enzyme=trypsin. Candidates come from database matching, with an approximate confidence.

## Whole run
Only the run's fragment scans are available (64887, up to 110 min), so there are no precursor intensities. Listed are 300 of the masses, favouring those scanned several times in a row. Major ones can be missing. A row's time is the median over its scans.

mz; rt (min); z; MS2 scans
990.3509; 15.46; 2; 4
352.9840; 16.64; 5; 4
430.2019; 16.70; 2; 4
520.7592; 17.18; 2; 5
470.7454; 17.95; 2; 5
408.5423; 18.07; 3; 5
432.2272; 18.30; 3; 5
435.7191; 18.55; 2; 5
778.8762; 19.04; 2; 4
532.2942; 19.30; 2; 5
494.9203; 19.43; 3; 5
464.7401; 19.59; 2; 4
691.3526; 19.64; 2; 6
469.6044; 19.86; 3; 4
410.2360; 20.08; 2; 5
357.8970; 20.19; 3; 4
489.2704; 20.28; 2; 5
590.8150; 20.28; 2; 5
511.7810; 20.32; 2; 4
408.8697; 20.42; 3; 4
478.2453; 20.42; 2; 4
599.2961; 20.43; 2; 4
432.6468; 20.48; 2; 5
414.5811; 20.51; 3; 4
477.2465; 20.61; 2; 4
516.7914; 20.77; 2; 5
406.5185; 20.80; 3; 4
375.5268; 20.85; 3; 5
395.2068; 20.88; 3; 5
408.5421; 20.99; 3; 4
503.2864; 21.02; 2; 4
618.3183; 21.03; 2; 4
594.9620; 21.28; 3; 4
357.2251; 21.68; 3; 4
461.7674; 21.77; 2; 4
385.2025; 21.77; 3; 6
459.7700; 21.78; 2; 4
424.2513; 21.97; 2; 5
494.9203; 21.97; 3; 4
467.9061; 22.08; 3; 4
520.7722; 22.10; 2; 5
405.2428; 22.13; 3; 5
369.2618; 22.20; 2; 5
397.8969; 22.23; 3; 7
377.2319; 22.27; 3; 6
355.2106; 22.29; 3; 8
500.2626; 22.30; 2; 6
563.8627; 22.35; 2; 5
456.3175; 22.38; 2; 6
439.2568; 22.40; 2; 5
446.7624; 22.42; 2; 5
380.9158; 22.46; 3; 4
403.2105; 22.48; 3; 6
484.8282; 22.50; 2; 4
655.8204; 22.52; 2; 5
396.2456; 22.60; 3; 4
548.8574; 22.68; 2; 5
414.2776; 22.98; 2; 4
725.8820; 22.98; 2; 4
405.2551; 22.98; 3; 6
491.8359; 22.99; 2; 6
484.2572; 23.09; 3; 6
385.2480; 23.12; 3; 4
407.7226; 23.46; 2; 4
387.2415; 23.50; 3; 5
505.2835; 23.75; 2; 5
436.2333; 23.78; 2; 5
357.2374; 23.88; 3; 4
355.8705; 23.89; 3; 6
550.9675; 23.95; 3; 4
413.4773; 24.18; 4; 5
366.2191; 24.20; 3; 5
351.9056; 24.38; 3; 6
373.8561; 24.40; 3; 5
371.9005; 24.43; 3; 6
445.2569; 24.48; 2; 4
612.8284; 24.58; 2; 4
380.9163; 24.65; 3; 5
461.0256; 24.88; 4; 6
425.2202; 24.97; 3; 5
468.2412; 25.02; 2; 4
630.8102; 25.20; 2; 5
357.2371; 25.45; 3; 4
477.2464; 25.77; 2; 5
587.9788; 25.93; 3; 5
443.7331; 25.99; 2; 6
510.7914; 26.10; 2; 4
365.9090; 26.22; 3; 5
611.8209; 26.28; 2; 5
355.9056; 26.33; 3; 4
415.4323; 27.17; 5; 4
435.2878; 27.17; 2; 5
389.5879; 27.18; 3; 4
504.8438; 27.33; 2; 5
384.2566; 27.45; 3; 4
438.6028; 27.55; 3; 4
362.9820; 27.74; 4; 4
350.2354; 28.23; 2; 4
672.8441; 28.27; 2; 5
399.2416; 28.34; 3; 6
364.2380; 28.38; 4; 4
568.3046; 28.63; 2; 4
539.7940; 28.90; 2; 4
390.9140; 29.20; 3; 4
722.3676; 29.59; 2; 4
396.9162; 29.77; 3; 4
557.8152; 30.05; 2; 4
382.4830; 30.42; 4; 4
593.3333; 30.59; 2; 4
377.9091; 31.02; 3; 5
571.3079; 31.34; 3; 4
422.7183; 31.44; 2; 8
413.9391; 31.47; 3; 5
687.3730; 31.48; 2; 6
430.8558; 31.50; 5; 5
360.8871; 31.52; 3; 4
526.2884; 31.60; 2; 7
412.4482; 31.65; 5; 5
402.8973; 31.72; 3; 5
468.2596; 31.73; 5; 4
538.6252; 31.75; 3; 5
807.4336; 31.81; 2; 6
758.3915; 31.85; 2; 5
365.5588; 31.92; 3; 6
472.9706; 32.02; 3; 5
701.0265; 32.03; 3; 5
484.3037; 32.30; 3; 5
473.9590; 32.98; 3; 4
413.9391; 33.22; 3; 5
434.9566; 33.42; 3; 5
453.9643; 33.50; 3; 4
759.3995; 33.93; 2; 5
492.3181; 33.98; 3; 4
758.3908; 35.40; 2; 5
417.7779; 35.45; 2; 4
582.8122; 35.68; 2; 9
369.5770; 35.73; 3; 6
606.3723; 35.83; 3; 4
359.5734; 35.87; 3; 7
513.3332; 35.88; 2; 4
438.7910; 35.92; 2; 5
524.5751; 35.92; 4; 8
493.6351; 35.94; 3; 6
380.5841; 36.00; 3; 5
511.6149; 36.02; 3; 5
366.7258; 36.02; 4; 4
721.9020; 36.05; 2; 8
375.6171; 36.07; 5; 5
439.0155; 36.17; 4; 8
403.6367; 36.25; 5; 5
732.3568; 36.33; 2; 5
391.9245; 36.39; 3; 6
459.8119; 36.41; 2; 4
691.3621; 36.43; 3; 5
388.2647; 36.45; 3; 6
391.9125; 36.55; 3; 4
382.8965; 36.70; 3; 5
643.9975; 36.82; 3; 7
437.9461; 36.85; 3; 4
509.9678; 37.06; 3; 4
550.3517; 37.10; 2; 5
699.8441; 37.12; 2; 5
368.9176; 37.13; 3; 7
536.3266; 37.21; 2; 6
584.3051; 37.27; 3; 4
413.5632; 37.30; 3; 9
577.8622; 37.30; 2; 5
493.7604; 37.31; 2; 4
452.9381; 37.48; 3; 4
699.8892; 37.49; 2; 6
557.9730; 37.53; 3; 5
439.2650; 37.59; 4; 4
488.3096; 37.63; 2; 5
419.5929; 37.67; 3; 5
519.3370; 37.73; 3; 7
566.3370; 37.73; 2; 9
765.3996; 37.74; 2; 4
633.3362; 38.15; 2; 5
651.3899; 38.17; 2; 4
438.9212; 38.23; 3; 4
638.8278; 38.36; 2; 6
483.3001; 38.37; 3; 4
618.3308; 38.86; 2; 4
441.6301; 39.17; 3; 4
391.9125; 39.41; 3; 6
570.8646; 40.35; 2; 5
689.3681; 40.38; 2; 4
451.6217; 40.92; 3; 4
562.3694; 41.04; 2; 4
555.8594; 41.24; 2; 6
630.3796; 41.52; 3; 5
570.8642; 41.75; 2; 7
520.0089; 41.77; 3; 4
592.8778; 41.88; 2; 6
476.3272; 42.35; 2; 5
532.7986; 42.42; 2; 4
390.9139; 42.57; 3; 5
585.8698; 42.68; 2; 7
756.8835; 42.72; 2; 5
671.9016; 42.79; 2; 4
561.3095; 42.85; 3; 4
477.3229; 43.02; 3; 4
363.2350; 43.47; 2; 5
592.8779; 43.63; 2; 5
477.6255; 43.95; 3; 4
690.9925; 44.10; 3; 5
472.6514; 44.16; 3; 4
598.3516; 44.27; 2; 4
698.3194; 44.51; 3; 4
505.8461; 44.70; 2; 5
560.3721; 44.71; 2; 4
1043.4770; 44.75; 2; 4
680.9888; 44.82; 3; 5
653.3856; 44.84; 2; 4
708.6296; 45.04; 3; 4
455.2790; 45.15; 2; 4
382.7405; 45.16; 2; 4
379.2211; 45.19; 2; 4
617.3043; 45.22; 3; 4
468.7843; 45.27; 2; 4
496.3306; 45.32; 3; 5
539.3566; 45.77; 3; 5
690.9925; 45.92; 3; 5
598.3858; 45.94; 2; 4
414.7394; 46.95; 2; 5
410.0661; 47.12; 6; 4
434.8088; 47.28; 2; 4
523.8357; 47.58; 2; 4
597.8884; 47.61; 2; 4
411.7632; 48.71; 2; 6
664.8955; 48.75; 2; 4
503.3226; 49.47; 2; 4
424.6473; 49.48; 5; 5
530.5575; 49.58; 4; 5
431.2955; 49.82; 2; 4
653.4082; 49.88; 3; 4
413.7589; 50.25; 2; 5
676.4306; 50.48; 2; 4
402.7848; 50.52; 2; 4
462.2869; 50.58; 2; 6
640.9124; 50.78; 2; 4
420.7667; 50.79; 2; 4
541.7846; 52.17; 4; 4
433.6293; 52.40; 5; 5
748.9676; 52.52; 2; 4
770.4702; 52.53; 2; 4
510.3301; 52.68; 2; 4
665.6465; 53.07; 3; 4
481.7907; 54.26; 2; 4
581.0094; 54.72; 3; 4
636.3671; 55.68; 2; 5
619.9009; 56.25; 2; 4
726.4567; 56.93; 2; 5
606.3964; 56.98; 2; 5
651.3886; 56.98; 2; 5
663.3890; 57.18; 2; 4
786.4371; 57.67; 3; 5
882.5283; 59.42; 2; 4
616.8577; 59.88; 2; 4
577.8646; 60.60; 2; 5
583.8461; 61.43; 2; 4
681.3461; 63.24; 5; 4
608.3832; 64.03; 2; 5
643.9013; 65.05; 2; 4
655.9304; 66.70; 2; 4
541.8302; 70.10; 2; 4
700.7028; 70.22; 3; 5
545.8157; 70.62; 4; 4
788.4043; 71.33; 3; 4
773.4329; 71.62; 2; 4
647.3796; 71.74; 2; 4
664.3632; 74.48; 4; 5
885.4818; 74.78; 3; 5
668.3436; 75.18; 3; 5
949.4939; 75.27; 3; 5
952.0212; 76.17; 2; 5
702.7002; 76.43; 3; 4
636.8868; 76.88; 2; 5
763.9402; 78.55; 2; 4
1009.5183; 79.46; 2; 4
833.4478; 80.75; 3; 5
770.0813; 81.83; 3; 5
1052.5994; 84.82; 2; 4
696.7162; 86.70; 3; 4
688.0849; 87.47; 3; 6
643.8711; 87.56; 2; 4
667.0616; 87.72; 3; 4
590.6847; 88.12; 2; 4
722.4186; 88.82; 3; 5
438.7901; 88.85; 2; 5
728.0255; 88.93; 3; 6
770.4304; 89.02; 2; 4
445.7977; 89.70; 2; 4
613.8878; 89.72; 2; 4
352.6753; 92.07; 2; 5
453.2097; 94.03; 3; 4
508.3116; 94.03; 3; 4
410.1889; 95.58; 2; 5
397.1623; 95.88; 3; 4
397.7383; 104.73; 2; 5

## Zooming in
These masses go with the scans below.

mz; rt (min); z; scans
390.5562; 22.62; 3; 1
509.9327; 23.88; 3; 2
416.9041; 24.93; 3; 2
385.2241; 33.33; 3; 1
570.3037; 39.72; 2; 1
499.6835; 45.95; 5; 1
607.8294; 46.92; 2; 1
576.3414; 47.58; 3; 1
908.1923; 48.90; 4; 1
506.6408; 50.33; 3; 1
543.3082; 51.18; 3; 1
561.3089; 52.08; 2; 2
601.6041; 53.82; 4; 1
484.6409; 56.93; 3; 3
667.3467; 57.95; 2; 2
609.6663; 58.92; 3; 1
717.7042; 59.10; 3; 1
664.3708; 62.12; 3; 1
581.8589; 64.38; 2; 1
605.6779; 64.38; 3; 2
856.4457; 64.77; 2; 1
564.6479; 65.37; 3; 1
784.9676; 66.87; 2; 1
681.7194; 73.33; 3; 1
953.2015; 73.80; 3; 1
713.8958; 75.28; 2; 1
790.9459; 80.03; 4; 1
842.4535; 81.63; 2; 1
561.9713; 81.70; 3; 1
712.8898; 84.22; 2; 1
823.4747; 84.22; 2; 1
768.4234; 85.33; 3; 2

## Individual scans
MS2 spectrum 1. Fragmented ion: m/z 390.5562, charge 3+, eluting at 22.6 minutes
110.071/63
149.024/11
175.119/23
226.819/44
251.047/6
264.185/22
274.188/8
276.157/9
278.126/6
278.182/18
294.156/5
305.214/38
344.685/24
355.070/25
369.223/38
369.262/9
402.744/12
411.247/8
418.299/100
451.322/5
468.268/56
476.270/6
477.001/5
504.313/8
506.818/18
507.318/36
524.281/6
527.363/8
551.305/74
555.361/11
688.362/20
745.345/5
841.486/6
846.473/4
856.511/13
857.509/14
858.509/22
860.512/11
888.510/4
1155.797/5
Peptide candidates: {"[+304.2071]-LHM[+15.9949]GHVR": "99%"}
Fragment assignments: {"110.071": "imm H", "175.119": "y1", "274.188": "y2", "278.182": "b2++", "294.156": "internal-GHV", "305.214": "whole tag", "369.223": "prec-CH4SO+++", "411.247": "y3", "418.299": "b1", "468.268": "y4", "527.363": "a2", "551.305": "y5-CH4SO", "555.361": "b2", "688.362": "y6-CH4SO"}

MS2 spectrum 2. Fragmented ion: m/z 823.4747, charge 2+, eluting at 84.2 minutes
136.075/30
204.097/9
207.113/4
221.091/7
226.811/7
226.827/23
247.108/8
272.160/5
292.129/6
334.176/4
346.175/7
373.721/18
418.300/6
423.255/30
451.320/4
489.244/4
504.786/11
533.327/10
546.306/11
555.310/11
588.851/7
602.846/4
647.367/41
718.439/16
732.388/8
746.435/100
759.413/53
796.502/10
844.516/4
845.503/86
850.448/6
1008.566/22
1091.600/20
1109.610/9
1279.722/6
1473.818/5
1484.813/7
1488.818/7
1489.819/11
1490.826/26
Peptide candidates: {"[+304.2071]-SELTDLLLQGPR": "60%"}
Fragment assignments: {"796.502": "y7", "850.448": "b5"}

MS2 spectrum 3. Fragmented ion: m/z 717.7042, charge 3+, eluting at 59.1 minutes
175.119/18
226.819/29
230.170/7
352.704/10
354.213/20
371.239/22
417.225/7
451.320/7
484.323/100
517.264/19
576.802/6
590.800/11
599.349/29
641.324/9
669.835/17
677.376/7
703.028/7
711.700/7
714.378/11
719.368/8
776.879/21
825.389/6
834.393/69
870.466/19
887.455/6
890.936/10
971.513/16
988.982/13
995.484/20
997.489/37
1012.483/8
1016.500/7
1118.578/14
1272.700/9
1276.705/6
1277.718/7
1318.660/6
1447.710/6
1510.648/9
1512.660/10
Peptide candidates: {"[+304.2071]-QRDEAEFTGVDDIPVR": "99%"}
Fragment assignments: {"175.119": "y1", "352.704": "b3++", "354.213": "y3-NH3", "371.239": "y3", "417.225": "b4++", "484.323": "y4", "517.264": "b6++", "590.800": "b7++", "599.349": "y5", "641.324": "b8++", "669.835": "b9++", "711.700": "prec-H2O+++", "714.378": "y6", "719.368": "b10++", "776.879": "b11++", "825.389": "b12-H2O++", "834.393": "b12++", "870.466": "y8", "887.455": "b5-NH3", "890.936": "b13++", "971.513": "y9", "1016.500": "b6-NH3", "1118.578": "y10", "1318.660": "y12", "1447.710": "y13"}

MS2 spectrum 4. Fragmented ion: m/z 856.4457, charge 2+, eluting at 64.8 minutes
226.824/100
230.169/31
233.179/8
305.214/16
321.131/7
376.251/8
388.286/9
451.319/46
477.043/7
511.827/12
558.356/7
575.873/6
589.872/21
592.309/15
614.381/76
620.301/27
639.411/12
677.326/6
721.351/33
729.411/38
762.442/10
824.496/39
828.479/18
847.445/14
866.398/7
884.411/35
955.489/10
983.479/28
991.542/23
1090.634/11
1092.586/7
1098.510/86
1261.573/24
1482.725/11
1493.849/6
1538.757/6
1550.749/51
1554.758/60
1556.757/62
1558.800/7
Peptide candidates: {"[+304.2071]-N[-17.0265]MSTYVDYK[+304.2071]": "70%"}
Fragment assignments: {"305.214": "whole tag", "451.319": "y1", "592.309": "a3", "614.381": "y2", "620.301": "b3", "721.351": "b4", "729.411": "y3", "828.479": "y4", "847.445": "prec-H2O++", "866.398": "b5-H2O", "884.411": "b5", "955.489": "a6", "983.479": "b6", "991.542": "y5", "1092.586": "y6", "1098.510": "b7", "1261.573": "b8"}

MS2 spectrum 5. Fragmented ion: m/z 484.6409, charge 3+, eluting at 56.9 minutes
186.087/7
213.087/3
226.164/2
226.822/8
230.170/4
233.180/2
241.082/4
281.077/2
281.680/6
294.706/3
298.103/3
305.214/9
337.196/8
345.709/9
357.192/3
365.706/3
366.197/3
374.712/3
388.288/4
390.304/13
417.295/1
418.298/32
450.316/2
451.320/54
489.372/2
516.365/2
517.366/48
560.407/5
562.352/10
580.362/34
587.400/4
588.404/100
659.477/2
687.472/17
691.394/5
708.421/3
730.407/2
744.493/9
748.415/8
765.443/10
Peptide candidates: {"[+304.2071]-IVAVGQEK[+304.2071]": "99%"}
Fragment assignments: {"186.087": "internal-GQ", "226.164": "y1++", "281.680": "y2-H2O++", "305.214": "whole tag", "345.709": "y3-H2O++", "374.712": "y4-NH3++", "390.304": "a1", "418.298": "b1", "451.320": "y1", "489.372": "a2", "517.366": "b2", "560.407": "a3", "562.352": "y2-H2O", "580.362": "y2", "588.404": "b3", "659.477": "a4", "687.472": "b4", "691.394": "y3-NH3", "708.421": "y3", "744.493": "b5", "748.415": "y4-NH3", "765.443": "y4"}

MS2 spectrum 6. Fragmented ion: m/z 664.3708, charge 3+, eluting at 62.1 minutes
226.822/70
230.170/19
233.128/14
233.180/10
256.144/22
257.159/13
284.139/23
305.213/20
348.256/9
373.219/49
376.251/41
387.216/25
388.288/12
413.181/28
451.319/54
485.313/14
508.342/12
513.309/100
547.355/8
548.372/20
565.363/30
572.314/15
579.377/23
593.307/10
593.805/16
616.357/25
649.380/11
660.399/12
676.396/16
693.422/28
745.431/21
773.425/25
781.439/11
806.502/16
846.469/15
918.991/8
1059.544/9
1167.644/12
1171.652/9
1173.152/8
Peptide candidates: {"[+304.2071]-AHPYPWELQNK[+304.2071]": "99%"}
Fragment assignments: {"256.144": "internal-PW-CO", "257.159": "b2++", "284.139": "internal-PW", "305.213": "whole tag", "348.256": "a1", "376.251": "b1", "387.216": "b4++", "413.181": "internal-PWE", "451.319": "y1", "485.313": "a2", "513.309": "b2", "547.355": "y2-H2O", "565.363": "y2", "593.307": "b7++", "676.396": "y3-NH3", "693.422": "y3", "745.431": "a4", "773.425": "b4", "806.502": "y4"}

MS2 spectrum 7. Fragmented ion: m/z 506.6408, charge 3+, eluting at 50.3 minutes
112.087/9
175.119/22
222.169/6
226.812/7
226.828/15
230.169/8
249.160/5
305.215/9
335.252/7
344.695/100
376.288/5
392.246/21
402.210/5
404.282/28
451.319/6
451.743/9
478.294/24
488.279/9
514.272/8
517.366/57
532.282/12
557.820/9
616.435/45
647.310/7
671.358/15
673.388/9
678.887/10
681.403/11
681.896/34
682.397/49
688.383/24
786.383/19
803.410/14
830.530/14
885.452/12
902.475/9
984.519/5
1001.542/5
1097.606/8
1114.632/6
Peptide candidates: {"[+304.2071]-VLVVDGGGSVRR": "99%"}
Fragment assignments: {"112.087": "imm R-NH3", "175.119": "y1", "305.215": "whole tag", "344.695": "y7++", "376.288": "a1", "402.210": "y8++", "404.282": "b1", "451.743": "y9++", "517.366": "b2", "557.820": "y11++", "616.435": "b3", "671.358": "y7-NH3", "688.383": "y7", "786.383": "y8-NH3", "803.410": "y8", "830.530": "b5", "885.452": "y9-NH3", "902.475": "y9", "984.519": "y10-NH3", "1001.542": "y10", "1097.606": "y11-NH3", "1114.632": "y11"}

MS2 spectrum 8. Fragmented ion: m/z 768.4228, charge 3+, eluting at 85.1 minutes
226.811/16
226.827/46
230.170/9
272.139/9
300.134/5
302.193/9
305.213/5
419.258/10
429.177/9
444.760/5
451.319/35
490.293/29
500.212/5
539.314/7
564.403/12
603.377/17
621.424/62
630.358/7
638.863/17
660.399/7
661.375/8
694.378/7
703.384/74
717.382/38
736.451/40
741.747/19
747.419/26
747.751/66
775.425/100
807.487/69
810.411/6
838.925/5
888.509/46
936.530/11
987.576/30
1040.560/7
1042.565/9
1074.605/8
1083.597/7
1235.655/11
Peptide candidates: {"[+304.2071]-NAIGDIVSM[+15.9949]FEANGLK[+304.2071]": "99%"}
Fragment assignments: {"305.213": "whole tag", "419.258": "b1", "451.319": "y1", "490.293": "b2", "564.403": "y2", "603.377": "b3", "621.424": "y3", "660.399": "b4", "775.425": "b5", "888.509": "b6", "987.576": "b7", "1074.605": "b8"}

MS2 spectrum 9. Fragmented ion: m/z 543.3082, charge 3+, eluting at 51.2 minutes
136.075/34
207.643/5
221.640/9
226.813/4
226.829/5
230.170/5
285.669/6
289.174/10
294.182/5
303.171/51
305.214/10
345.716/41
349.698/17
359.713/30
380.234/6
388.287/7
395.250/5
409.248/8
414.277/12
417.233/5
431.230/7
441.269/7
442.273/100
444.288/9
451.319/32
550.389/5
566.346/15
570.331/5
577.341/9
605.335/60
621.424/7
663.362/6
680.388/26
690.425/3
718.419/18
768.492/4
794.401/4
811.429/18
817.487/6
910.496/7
Peptide candidates: {"[+304.2071]-HYIVMNDK[+304.2071]": "99%"}
Fragment assignments: {"136.075": "imm Y", "221.640": "b1++", "303.171": "b2++", "305.214": "whole tag", "359.713": "b3++", "409.248": "b4++", "414.277": "a1", "442.273": "b1", "451.319": "y1", "566.346": "y2", "577.341": "a2", "605.335": "b2", "663.362": "y3-NH3", "680.388": "y3", "690.425": "a3", "718.419": "b3", "794.401": "y4-NH3", "811.429": "y4", "817.487": "b4", "910.496": "y5"}

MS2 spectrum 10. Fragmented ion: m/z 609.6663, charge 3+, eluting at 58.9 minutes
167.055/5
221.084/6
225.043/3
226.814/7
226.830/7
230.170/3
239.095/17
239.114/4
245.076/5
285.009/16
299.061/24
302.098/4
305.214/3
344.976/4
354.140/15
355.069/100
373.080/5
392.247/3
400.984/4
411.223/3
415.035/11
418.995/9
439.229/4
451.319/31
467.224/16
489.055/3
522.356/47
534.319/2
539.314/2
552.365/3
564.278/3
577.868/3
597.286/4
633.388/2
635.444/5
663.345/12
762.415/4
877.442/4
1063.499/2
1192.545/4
Peptide candidates: {"THDIPVVDADEIAK[+304.2071]": "99%"}
Fragment assignments: {"239.114": "b2", "302.098": "internal-DAD", "305.214": "whole tag", "354.140": "b3", "411.223": "internal-PVVD", "439.229": "b8++", "451.319": "y1", "467.224": "b4", "522.356": "y2", "564.278": "b5", "597.286": "internal-PVVDAD", "635.444": "y3", "663.345": "b6", "762.415": "b7", "877.442": "b8", "1063.499": "b10", "1192.545": "b11"}

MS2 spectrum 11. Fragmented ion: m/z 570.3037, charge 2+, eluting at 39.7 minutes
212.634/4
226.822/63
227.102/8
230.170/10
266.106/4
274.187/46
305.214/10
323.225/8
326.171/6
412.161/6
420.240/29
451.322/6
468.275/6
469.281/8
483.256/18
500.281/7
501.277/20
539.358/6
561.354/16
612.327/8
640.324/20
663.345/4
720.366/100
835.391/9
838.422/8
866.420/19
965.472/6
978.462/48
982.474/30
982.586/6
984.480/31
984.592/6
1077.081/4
Peptide candidates: {"[+304.2071]-N[+0.9840]GYPEVR": "99%"}
Fragment assignments: {"227.102": "internal-PE", "274.187": "y2", "305.214": "whole tag", "326.171": "internal-PEV", "420.240": "b1", "483.256": "y4-NH3", "500.281": "y4", "612.327": "a3", "640.324": "b3", "663.345": "y5", "720.366": "y6", "838.422": "a5", "866.420": "b5"}

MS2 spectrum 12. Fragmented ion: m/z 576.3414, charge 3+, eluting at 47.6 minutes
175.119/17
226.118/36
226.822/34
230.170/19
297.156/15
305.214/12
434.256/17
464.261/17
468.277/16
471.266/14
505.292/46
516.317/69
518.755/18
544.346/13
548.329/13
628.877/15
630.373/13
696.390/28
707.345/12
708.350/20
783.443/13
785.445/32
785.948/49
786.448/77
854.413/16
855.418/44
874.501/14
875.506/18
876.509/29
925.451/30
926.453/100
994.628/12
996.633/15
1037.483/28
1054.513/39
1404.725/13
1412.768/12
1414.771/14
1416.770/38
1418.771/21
Peptide candidates: {"[+304.2071]-YLN[+0.9840]GAK[+304.2071]PAGAR": "45%"}
Fragment assignments: {"175.119": "y1", "305.214": "whole tag", "468.277": "b1", "471.266": "y5", "516.317": "y8++", "628.877": "b6++", "630.373": "y10++", "696.390": "b3"}

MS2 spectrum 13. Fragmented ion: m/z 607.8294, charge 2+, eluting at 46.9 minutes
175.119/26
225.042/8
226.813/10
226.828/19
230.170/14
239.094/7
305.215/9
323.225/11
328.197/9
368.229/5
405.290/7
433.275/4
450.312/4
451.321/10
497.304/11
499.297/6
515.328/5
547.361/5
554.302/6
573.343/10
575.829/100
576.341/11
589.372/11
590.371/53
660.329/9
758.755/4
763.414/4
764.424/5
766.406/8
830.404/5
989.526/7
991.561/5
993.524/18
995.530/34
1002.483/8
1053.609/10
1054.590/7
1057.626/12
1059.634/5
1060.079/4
Peptide candidates: {"[+304.2071]-M[+15.9949]YTNPLR": "90%"}
Fragment assignments: {"175.119": "y1", "305.215": "whole tag", "368.229": "y3-NH3", "499.297": "y4", "575.829": "prec-CH4SO++", "763.414": "y6", "766.406": "b4-CH4SO", "830.404": "b4"}

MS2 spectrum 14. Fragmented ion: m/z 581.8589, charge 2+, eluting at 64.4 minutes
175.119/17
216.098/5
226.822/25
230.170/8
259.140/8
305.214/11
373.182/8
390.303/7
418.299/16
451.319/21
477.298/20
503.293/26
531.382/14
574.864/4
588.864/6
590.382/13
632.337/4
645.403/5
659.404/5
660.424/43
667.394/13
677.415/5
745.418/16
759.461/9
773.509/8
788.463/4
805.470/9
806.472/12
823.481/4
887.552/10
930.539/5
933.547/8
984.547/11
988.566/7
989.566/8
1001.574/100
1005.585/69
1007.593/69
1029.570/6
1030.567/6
Peptide candidates: {"[+304.2071]-LLEINTR": "99%"}
Fragment assignments: {"175.119": "y1", "259.140": "y2-NH3", "305.214": "whole tag", "373.182": "y3-NH3", "390.303": "a1", "418.299": "b1", "503.293": "y4", "531.382": "b2", "632.337": "y5", "660.424": "b3", "745.418": "y6", "773.509": "b4", "887.552": "b5"}
Further peaks fit a co-eluting peptide: [+304.2071]-TALSQLGVSEK[+304.2071]/3 at m/z 581.02, with y1 451.319, b2 477.298, b3 590.382, y3 667.394, b4 677.415, b5 805.470, y5 823.481

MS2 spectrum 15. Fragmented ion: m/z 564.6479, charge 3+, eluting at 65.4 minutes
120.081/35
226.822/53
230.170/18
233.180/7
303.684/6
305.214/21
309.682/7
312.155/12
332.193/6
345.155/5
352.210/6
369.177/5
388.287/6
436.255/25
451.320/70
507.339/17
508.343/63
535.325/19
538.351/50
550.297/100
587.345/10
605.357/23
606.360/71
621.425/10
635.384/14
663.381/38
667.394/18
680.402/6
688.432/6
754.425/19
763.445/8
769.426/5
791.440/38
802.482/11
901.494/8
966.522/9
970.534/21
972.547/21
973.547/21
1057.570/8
Peptide candidates: {"[+304.2071]-MNLQFSESK[+304.2071]": "99%"}
Fragment assignments: {"120.081": "imm F", "305.214": "whole tag", "436.255": "b1", "451.320": "y1", "538.351": "y2", "550.297": "b2", "635.384": "a3", "663.381": "b3", "667.394": "y3", "754.425": "y4", "763.445": "a4", "791.440": "b4", "901.494": "y5"}

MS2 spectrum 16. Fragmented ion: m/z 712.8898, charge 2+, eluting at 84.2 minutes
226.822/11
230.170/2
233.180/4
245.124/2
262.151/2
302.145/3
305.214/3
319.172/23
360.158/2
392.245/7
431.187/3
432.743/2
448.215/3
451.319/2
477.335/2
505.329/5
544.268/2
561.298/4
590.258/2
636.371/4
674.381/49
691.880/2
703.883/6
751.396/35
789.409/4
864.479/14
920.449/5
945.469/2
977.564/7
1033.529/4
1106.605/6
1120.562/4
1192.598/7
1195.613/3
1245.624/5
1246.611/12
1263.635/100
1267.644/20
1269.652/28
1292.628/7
Peptide candidates: {"[+304.2071]-SIMDILEGSR": "99%"}
Fragment assignments: {"245.124": "y2-NH3", "262.151": "y2", "302.145": "y3-NH3", "305.214": "whole tag", "319.172": "y3", "360.158": "internal-IMD", "392.245": "b1", "431.187": "y4-NH3", "448.215": "y4", "477.335": "a2", "505.329": "b2", "544.268": "y5-NH3", "561.298": "y5", "636.371": "b3", "674.381": "y6", "703.883": "prec-H2O++", "751.396": "b4", "789.409": "y7", "864.479": "b5", "920.449": "y8", "977.564": "b6", "1033.529": "y9", "1106.605": "b7"}

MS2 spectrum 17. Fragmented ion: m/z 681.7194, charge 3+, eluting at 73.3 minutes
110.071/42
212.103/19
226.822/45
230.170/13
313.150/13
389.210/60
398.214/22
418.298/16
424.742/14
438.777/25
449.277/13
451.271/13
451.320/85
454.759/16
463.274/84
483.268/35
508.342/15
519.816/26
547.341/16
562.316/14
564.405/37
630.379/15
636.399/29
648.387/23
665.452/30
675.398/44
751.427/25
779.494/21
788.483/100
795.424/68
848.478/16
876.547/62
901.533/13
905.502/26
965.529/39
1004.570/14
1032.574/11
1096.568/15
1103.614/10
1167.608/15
Peptide candidates: {"[+304.2071]-IETM[+15.9949]LGMAPNTLK[+304.2071]": "99%"}
Fragment assignments: {"313.150": "internal-PNT", "418.298": "b1", "438.777": "y5++", "451.320": "y1", "547.341": "b2", "564.405": "y2", "630.379": "b3-H2O", "648.387": "b3", "665.452": "y3", "779.494": "y4", "795.424": "b4", "876.547": "y5", "901.533": "b6-CH4SO", "965.529": "b6", "1032.574": "b7-CH4SO", "1096.568": "b7", "1103.614": "b8-CH4SO", "1167.608": "b8"}

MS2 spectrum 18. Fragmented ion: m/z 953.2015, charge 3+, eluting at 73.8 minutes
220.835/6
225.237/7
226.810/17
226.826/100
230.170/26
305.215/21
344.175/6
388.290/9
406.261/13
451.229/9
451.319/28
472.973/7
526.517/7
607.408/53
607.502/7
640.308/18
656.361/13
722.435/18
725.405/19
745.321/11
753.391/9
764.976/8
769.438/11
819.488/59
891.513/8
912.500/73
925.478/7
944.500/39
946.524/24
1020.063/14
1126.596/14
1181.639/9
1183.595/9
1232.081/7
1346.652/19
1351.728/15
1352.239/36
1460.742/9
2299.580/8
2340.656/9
Peptide candidates: {"[+304.2071]-TYSINEGNYIK[+304.2071]FPN[+0.9840]GVK[+304.2071]": "90%"}
Fragment assignments: {"305.215": "whole tag", "406.261": "b1", "451.319": "y1", "607.408": "y3", "656.361": "b3", "722.435": "y4", "769.438": "b4", "819.488": "y5", "946.524": "b11++", "1020.063": "b12++", "1183.595": "b8", "1346.652": "b9"}

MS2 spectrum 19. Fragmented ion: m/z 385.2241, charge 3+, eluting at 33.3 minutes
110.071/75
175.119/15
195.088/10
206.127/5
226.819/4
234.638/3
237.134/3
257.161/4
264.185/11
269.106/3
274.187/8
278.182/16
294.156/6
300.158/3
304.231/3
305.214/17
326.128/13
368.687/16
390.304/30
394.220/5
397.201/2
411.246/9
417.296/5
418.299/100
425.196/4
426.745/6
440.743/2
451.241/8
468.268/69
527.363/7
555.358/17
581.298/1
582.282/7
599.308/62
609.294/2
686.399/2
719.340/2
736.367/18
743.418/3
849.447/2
Against scan 1, the neutral mass is about 16.00 Da lighter. Shared peaks include scan 1's b1, b2, b2++, y1, y2, y3 and y4.
Peptide candidates: {"[+304.2071]-LHMGHVR": "99%"}
Fragment assignments: {"110.071": "imm H", "175.119": "y1", "195.088": "internal-GH", "206.127": "y3++", "234.638": "y4++", "237.134": "internal-HV", "257.161": "y2-NH3", "269.106": "internal-HM", "274.187": "y2", "278.182": "b2++", "294.156": "internal-GHV", "300.158": "y5++", "305.214": "whole tag", "326.128": "internal-HMG", "368.687": "y6++", "390.304": "a1", "394.220": "y3-NH3", "411.246": "y3", "418.299": "b1", "425.196": "internal-MGHV", "440.743": "b5++", "451.241": "y4-NH3", "468.268": "y4", "527.363": "a2", "555.358": "b2", "582.282": "y5-NH3", "599.308": "y5", "686.399": "b3", "719.340": "y6-NH3", "736.367": "y6", "743.418": "b4"}

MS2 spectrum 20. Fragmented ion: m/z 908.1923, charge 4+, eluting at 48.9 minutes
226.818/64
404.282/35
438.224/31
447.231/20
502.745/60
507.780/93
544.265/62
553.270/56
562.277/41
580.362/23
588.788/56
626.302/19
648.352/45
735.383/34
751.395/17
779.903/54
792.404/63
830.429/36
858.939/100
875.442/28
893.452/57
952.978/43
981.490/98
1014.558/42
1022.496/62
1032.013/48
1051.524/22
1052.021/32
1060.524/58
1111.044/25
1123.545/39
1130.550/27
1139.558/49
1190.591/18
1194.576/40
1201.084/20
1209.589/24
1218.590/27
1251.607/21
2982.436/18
Peptide candidates: {"[+304.2071]-VEDSGTETAGTGTGTGSTGTGGTTIDYRDEK[+304.2071]": "99%"}
Fragment assignments: {"404.282": "b1", "507.780": "y5++", "580.362": "y2", "648.352": "b3", "735.383": "b4", "751.395": "y10++", "779.903": "y11++", "792.404": "b5", "830.429": "y12++", "858.939": "y13++", "875.442": "b6-H2O", "893.452": "b6", "952.978": "y15++", "981.490": "y16++", "1014.558": "y5", "1022.496": "b7", "1032.013": "y17++", "1051.524": "y18-H2O++", "1052.021": "y18-H2O++ iso1", "1060.524": "y18++", "1111.044": "y19++", "1123.545": "b8", "1130.550": "y20-H2O++", "1139.558": "y20++", "1194.576": "b9", "1209.589": "y22-H2O++", "1218.590": "y22++", "1251.607": "b10"}

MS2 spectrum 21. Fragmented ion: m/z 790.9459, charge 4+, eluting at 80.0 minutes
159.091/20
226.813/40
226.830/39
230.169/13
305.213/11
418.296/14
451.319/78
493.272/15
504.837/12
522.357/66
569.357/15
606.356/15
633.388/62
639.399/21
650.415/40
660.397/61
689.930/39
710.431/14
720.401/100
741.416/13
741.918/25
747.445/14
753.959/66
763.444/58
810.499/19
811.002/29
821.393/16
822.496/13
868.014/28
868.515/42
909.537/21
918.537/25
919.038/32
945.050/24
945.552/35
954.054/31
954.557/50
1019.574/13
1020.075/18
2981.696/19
Peptide candidates: {"[+304.2071]-GIK[+304.2071]TEQLQLDTAMWDTAQAK[+304.2071]": "99%"}
Fragment assignments: {"159.091": "imm W", "305.213": "whole tag", "451.319": "y1", "504.837": "b4++", "522.357": "y2", "569.357": "b5++", "633.388": "b6++", "650.415": "y3", "689.930": "b7++", "753.959": "b8++", "810.499": "b9++", "811.002": "b9++ iso1", "822.496": "y5", "868.014": "b10++", "868.515": "b10++ iso1", "909.537": "b11-H2O++", "918.537": "b11++", "919.038": "b11++ iso1", "945.050": "b12-H2O++", "945.552": "b12-NH3++", "954.054": "b12++", "954.557": "b12++ iso1", "1019.574": "b13++", "1020.075": "b13++ iso1"}

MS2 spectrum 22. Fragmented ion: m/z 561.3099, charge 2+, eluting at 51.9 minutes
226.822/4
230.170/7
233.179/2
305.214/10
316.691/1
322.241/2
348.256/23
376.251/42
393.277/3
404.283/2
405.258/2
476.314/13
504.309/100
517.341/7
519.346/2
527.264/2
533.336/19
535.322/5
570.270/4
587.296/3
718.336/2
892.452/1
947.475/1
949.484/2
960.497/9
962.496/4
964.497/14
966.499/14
Peptide candidates: {"[+304.2071]-VMPPMSR": "90%"}
Fragment assignments: {"305.214": "whole tag", "404.283": "b1", "535.322": "b2", "570.270": "y5-NH3", "587.296": "y5", "718.336": "y6"}

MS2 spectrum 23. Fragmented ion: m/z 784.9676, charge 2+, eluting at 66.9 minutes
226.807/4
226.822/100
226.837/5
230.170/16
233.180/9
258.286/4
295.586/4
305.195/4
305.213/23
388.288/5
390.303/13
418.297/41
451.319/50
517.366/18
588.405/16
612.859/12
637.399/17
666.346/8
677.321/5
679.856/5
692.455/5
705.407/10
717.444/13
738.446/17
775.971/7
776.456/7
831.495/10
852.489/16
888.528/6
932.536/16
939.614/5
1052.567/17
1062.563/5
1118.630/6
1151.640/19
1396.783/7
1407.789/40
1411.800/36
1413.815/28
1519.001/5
Peptide candidates: {"[+304.2071]-LVAENTWK[+304.2071]": "99%"}
Fragment assignments: {"305.213": "whole tag", "390.303": "a1", "418.297": "b1", "451.319": "y1", "517.366": "b2", "588.405": "b3", "637.399": "y2", "717.444": "b4", "738.446": "y3", "776.456": "prec-NH3++", "831.495": "b5", "852.489": "y4", "932.536": "b6", "1052.567": "y6", "1151.640": "y7"}

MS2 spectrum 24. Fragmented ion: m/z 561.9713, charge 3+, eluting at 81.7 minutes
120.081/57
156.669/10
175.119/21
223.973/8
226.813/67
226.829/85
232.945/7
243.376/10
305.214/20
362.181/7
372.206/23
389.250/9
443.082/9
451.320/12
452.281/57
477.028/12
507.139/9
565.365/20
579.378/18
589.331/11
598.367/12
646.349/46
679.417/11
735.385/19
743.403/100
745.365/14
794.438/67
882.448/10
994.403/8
Peptide candidates: {"[+304.2071]-FLNDFPGAETIR": "99%"}
Fragment assignments: {"120.081": "imm F", "175.119": "y1", "305.214": "whole tag", "372.206": "y7++", "389.250": "y3", "452.281": "b1", "565.365": "b2", "589.331": "y5", "646.349": "y6", "679.417": "b3", "743.403": "y7", "794.438": "b4"}

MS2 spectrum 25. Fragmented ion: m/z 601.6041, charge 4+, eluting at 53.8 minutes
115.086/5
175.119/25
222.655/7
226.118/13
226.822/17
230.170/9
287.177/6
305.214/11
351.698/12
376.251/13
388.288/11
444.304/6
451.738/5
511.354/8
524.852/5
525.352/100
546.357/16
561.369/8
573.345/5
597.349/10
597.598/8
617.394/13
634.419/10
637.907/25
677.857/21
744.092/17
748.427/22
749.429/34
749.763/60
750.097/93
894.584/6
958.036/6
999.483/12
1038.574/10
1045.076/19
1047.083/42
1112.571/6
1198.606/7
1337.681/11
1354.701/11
Peptide candidates: {"[+304.2071]-ALGAK[+304.2071]PQINAEEEIRR": "99%"}
Fragment assignments: {"175.119": "y1", "222.655": "y3++", "226.118": "internal-PQ", "287.177": "y4++", "305.214": "whole tag", "351.698": "y5++", "376.251": "b1", "444.304": "y3", "451.738": "y7++", "525.352": "b5++", "546.357": "b3", "561.369": "internal-GAK[+304.2071]", "573.345": "y4", "597.349": "prec-NH3++++", "597.598": "prec-NH3++++ iso1", "617.394": "b4", "637.907": "b7++", "677.857": "y11++", "958.036": "y14++", "999.483": "y8-NH3", "1112.571": "y9-NH3", "1337.681": "y11-NH3", "1354.701": "y11"}

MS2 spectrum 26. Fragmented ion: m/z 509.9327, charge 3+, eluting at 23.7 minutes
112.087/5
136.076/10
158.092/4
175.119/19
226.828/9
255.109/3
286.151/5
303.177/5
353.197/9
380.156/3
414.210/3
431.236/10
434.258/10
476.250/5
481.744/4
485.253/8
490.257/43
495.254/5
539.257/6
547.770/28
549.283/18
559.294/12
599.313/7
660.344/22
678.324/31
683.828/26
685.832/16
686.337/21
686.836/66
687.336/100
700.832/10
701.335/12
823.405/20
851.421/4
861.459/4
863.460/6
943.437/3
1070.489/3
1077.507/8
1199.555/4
Peptide candidates: {"[+304.2071]-EDRYTQQQR": "99%"}
Fragment assignments: {"112.087": "imm R-NH3", "136.076": "imm Y", "158.092": "y1-NH3", "175.119": "y1", "286.151": "y2-NH3", "303.177": "y2", "353.197": "b3++", "414.210": "y3-NH3", "431.236": "y3", "434.258": "b1", "476.250": "b5-H2O++", "481.744": "y7-NH3++", "485.253": "b5++", "490.257": "y7++", "539.257": "y8-NH3++", "547.770": "y8++", "549.283": "b2", "559.294": "y4", "660.344": "y5", "823.405": "y6", "851.421": "b4-NH3", "1077.507": "y8-NH3"}

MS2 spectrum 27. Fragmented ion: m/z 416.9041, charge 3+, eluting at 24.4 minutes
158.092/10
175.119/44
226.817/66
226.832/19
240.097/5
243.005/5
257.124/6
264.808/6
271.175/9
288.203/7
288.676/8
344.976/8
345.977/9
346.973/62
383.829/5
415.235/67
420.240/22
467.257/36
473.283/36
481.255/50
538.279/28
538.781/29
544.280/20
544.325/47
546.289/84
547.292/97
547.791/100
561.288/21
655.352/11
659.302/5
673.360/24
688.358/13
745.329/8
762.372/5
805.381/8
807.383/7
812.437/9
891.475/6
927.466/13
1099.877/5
Peptide candidates: {"[+304.2071]-DREAGQIR": "98%"}
Fragment assignments: {"158.092": "y1-NH3", "175.119": "y1", "257.124": "internal-AGQ", "271.175": "y2-NH3", "288.203": "y2", "288.676": "b2++", "415.235": "y7++", "420.240": "b1", "473.283": "y4", "481.255": "b6++", "544.325": "y5", "655.352": "y6-H2O", "673.360": "y6", "688.358": "b3-NH3", "812.437": "y7-NH3"}

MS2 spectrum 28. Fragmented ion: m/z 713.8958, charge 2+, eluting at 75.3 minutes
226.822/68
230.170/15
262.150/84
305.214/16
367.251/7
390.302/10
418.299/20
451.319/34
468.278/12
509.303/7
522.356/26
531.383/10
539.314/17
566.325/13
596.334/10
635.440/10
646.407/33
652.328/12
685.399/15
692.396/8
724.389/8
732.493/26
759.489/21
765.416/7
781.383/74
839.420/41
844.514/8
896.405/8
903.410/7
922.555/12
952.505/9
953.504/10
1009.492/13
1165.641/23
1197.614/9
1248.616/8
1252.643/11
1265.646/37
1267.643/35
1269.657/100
Peptide candidates: {"[+304.2071]-LLDLYQDSR": "99%"}
Fragment assignments: {"262.150": "y2", "305.214": "whole tag", "390.302": "a1", "418.299": "b1", "531.383": "b2", "646.407": "b3", "759.489": "b4", "781.383": "y6", "896.405": "y7", "922.555": "b5", "1009.492": "y8", "1165.641": "b7"}

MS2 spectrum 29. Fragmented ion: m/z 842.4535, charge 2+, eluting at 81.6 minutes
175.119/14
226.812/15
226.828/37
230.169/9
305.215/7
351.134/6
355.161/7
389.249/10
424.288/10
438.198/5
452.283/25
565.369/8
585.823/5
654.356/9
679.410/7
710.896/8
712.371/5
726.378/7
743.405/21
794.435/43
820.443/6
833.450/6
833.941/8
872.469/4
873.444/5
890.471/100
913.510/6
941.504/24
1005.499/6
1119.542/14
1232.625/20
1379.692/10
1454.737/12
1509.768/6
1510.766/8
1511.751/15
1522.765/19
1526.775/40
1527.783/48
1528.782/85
The same neutral mass as scan 24, at another charge and at about the same time. Shared peaks include that scan's b1, b2, b3, b4, y1, y3 and y7.
Peptide candidates: {"[+304.2071]-FLNDFPGAETIR": "99%"}
Fragment assignments: {"175.119": "y1", "305.215": "whole tag", "355.161": "internal-PGAE", "389.249": "y3", "424.288": "a1", "452.283": "b1", "565.369": "b2", "679.410": "b3", "726.378": "y7-NH3", "743.405": "y7", "794.435": "b4", "833.450": "prec-H2O++", "833.941": "prec-NH3++", "872.469": "y8-H2O", "873.444": "y8-NH3", "890.471": "y8", "913.510": "a5", "941.504": "b5", "1005.499": "y9", "1119.542": "y10", "1232.625": "y11"}

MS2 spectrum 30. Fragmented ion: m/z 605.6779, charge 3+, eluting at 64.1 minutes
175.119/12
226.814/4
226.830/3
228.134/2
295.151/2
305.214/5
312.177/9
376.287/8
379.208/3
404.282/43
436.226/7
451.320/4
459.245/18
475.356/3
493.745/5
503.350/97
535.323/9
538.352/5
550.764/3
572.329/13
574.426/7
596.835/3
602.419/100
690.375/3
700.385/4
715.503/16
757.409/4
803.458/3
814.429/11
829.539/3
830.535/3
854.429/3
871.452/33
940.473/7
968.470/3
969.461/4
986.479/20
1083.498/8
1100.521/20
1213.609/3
Peptide candidates: {"[+304.2071]-VVVINN[+0.9840]GGGQIFHR": "99%"}
Fragment assignments: {"175.119": "y1", "228.134": "internal-IN", "295.151": "y2-NH3", "305.214": "whole tag", "312.177": "y2", "376.287": "a1", "379.208": "y6++", "404.282": "b1", "436.226": "y8++", "459.245": "y3", "475.356": "a2", "493.745": "y9++", "503.350": "b2", "550.764": "y10++", "572.329": "y4", "574.426": "a3", "602.419": "b3", "700.385": "y5", "715.503": "b4", "757.409": "y6", "814.429": "y7", "829.539": "b5", "830.535": "b5 iso1", "854.429": "y8-NH3", "871.452": "y8", "969.461": "y9-NH3", "986.479": "y9", "1083.498": "y10-NH3", "1100.521": "y10", "1213.609": "y11"}

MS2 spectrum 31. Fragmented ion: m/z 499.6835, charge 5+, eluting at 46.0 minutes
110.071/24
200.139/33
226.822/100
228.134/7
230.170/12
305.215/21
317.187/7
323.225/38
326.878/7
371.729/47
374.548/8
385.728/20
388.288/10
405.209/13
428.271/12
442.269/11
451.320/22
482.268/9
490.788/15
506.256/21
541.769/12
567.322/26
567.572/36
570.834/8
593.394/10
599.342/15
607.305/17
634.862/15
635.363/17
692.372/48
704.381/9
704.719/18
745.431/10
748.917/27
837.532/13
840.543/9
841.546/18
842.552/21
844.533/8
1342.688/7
Peptide candidates: {"[+304.2071]-NIGISAHIDAGK[+304.2071]TTTTER selected as M+1": "90%"}
Fragment assignments: {"110.071": "imm H", "305.215": "whole tag", "405.209": "y3", "506.256": "y4", "570.834": "y7++", "599.342": "y8++", "607.305": "y5", "634.862": "y9++", "635.363": "y9++ iso1", "692.372": "y10++", "748.917": "y11++"}

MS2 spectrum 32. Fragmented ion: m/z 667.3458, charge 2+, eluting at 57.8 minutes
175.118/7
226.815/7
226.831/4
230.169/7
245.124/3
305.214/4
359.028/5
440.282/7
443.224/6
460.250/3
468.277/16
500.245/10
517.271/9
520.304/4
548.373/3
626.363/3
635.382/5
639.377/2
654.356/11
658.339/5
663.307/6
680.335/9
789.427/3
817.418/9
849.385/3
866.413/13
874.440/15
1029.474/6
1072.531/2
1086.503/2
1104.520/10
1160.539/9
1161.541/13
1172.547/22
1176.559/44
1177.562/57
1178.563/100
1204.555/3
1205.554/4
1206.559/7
Peptide candidates: {"[+304.2071]-YWYGPTSR": "99%"}
Fragment assignments: {"175.118": "y1", "245.124": "y2-NH3", "305.214": "whole tag", "440.282": "a1", "443.224": "y4-NH3", "460.250": "y4", "468.277": "b1", "500.245": "y5-NH3", "517.271": "y5", "626.363": "a2", "654.356": "b2", "658.339": "prec-H2O++", "663.307": "y6-NH3", "680.335": "y6", "789.427": "a3", "817.418": "b3", "849.385": "y7-NH3", "866.413": "y7", "874.440": "b4", "1072.531": "b6"}

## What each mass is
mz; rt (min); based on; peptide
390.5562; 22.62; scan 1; [+304.2071]-LHM[+15.9949]GHVR
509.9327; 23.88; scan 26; [+304.2071]-EDRYTQQQR
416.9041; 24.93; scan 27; [+304.2071]-DREAGQIR
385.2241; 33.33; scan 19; [+304.2071]-LHMGHVR
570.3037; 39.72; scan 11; [+304.2071]-N[+0.9840]GYPEVR
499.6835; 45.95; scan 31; [+304.2071]-NIGISAHIDAGK[+304.2071]TTTTER selected as M+1
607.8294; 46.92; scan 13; [+304.2071]-M[+15.9949]YTNPLR
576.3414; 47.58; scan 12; [+304.2071]-YLN[+0.9840]GAK[+304.2071]PAGAR (only a guess)
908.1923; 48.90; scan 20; [+304.2071]-VEDSGTETAGTGTGTGSTGTGGTTIDYRDEK[+304.2071]
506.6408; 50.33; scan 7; [+304.2071]-VLVVDGGGSVRR
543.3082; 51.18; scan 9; [+304.2071]-HYIVMNDK[+304.2071]
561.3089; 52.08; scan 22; [+304.2071]-VMPPMSR
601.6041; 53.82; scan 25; [+304.2071]-ALGAK[+304.2071]PQINAEEEIRR
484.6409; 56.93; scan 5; [+304.2071]-IVAVGQEK[+304.2071]
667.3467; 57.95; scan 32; [+304.2071]-YWYGPTSR
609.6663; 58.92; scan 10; THDIPVVDADEIAK[+304.2071]
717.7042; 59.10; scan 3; [+304.2071]-QRDEAEFTGVDDIPVR
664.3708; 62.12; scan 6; [+304.2071]-AHPYPWELQNK[+304.2071]
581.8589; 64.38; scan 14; [+304.2071]-LLEINTR
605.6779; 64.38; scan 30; [+304.2071]-VVVINN[+0.9840]GGGQIFHR
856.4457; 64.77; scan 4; [+304.2071]-N[-17.0265]MSTYVDYK[+304.2071] (uncertain)
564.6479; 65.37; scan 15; [+304.2071]-MNLQFSESK[+304.2071]
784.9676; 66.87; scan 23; [+304.2071]-LVAENTWK[+304.2071]
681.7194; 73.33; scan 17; [+304.2071]-IETM[+15.9949]LGMAPNTLK[+304.2071]
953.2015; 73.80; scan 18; [+304.2071]-TYSINEGNYIK[+304.2071]FPN[+0.9840]GVK[+304.2071]
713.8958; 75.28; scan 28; [+304.2071]-LLDLYQDSR
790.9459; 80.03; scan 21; [+304.2071]-GIK[+304.2071]TEQLQLDTAMWDTAQAK[+304.2071]
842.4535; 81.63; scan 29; [+304.2071]-FLNDFPGAETIR
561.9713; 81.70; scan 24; [+304.2071]-FLNDFPGAETIR
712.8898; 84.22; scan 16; [+304.2071]-SIMDILEGSR
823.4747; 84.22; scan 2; [+304.2071]-SELTDLLLQGPR (uncertain)
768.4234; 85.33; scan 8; [+304.2071]-NAIGDIVSM[+15.9949]FEANGLK[+304.2071]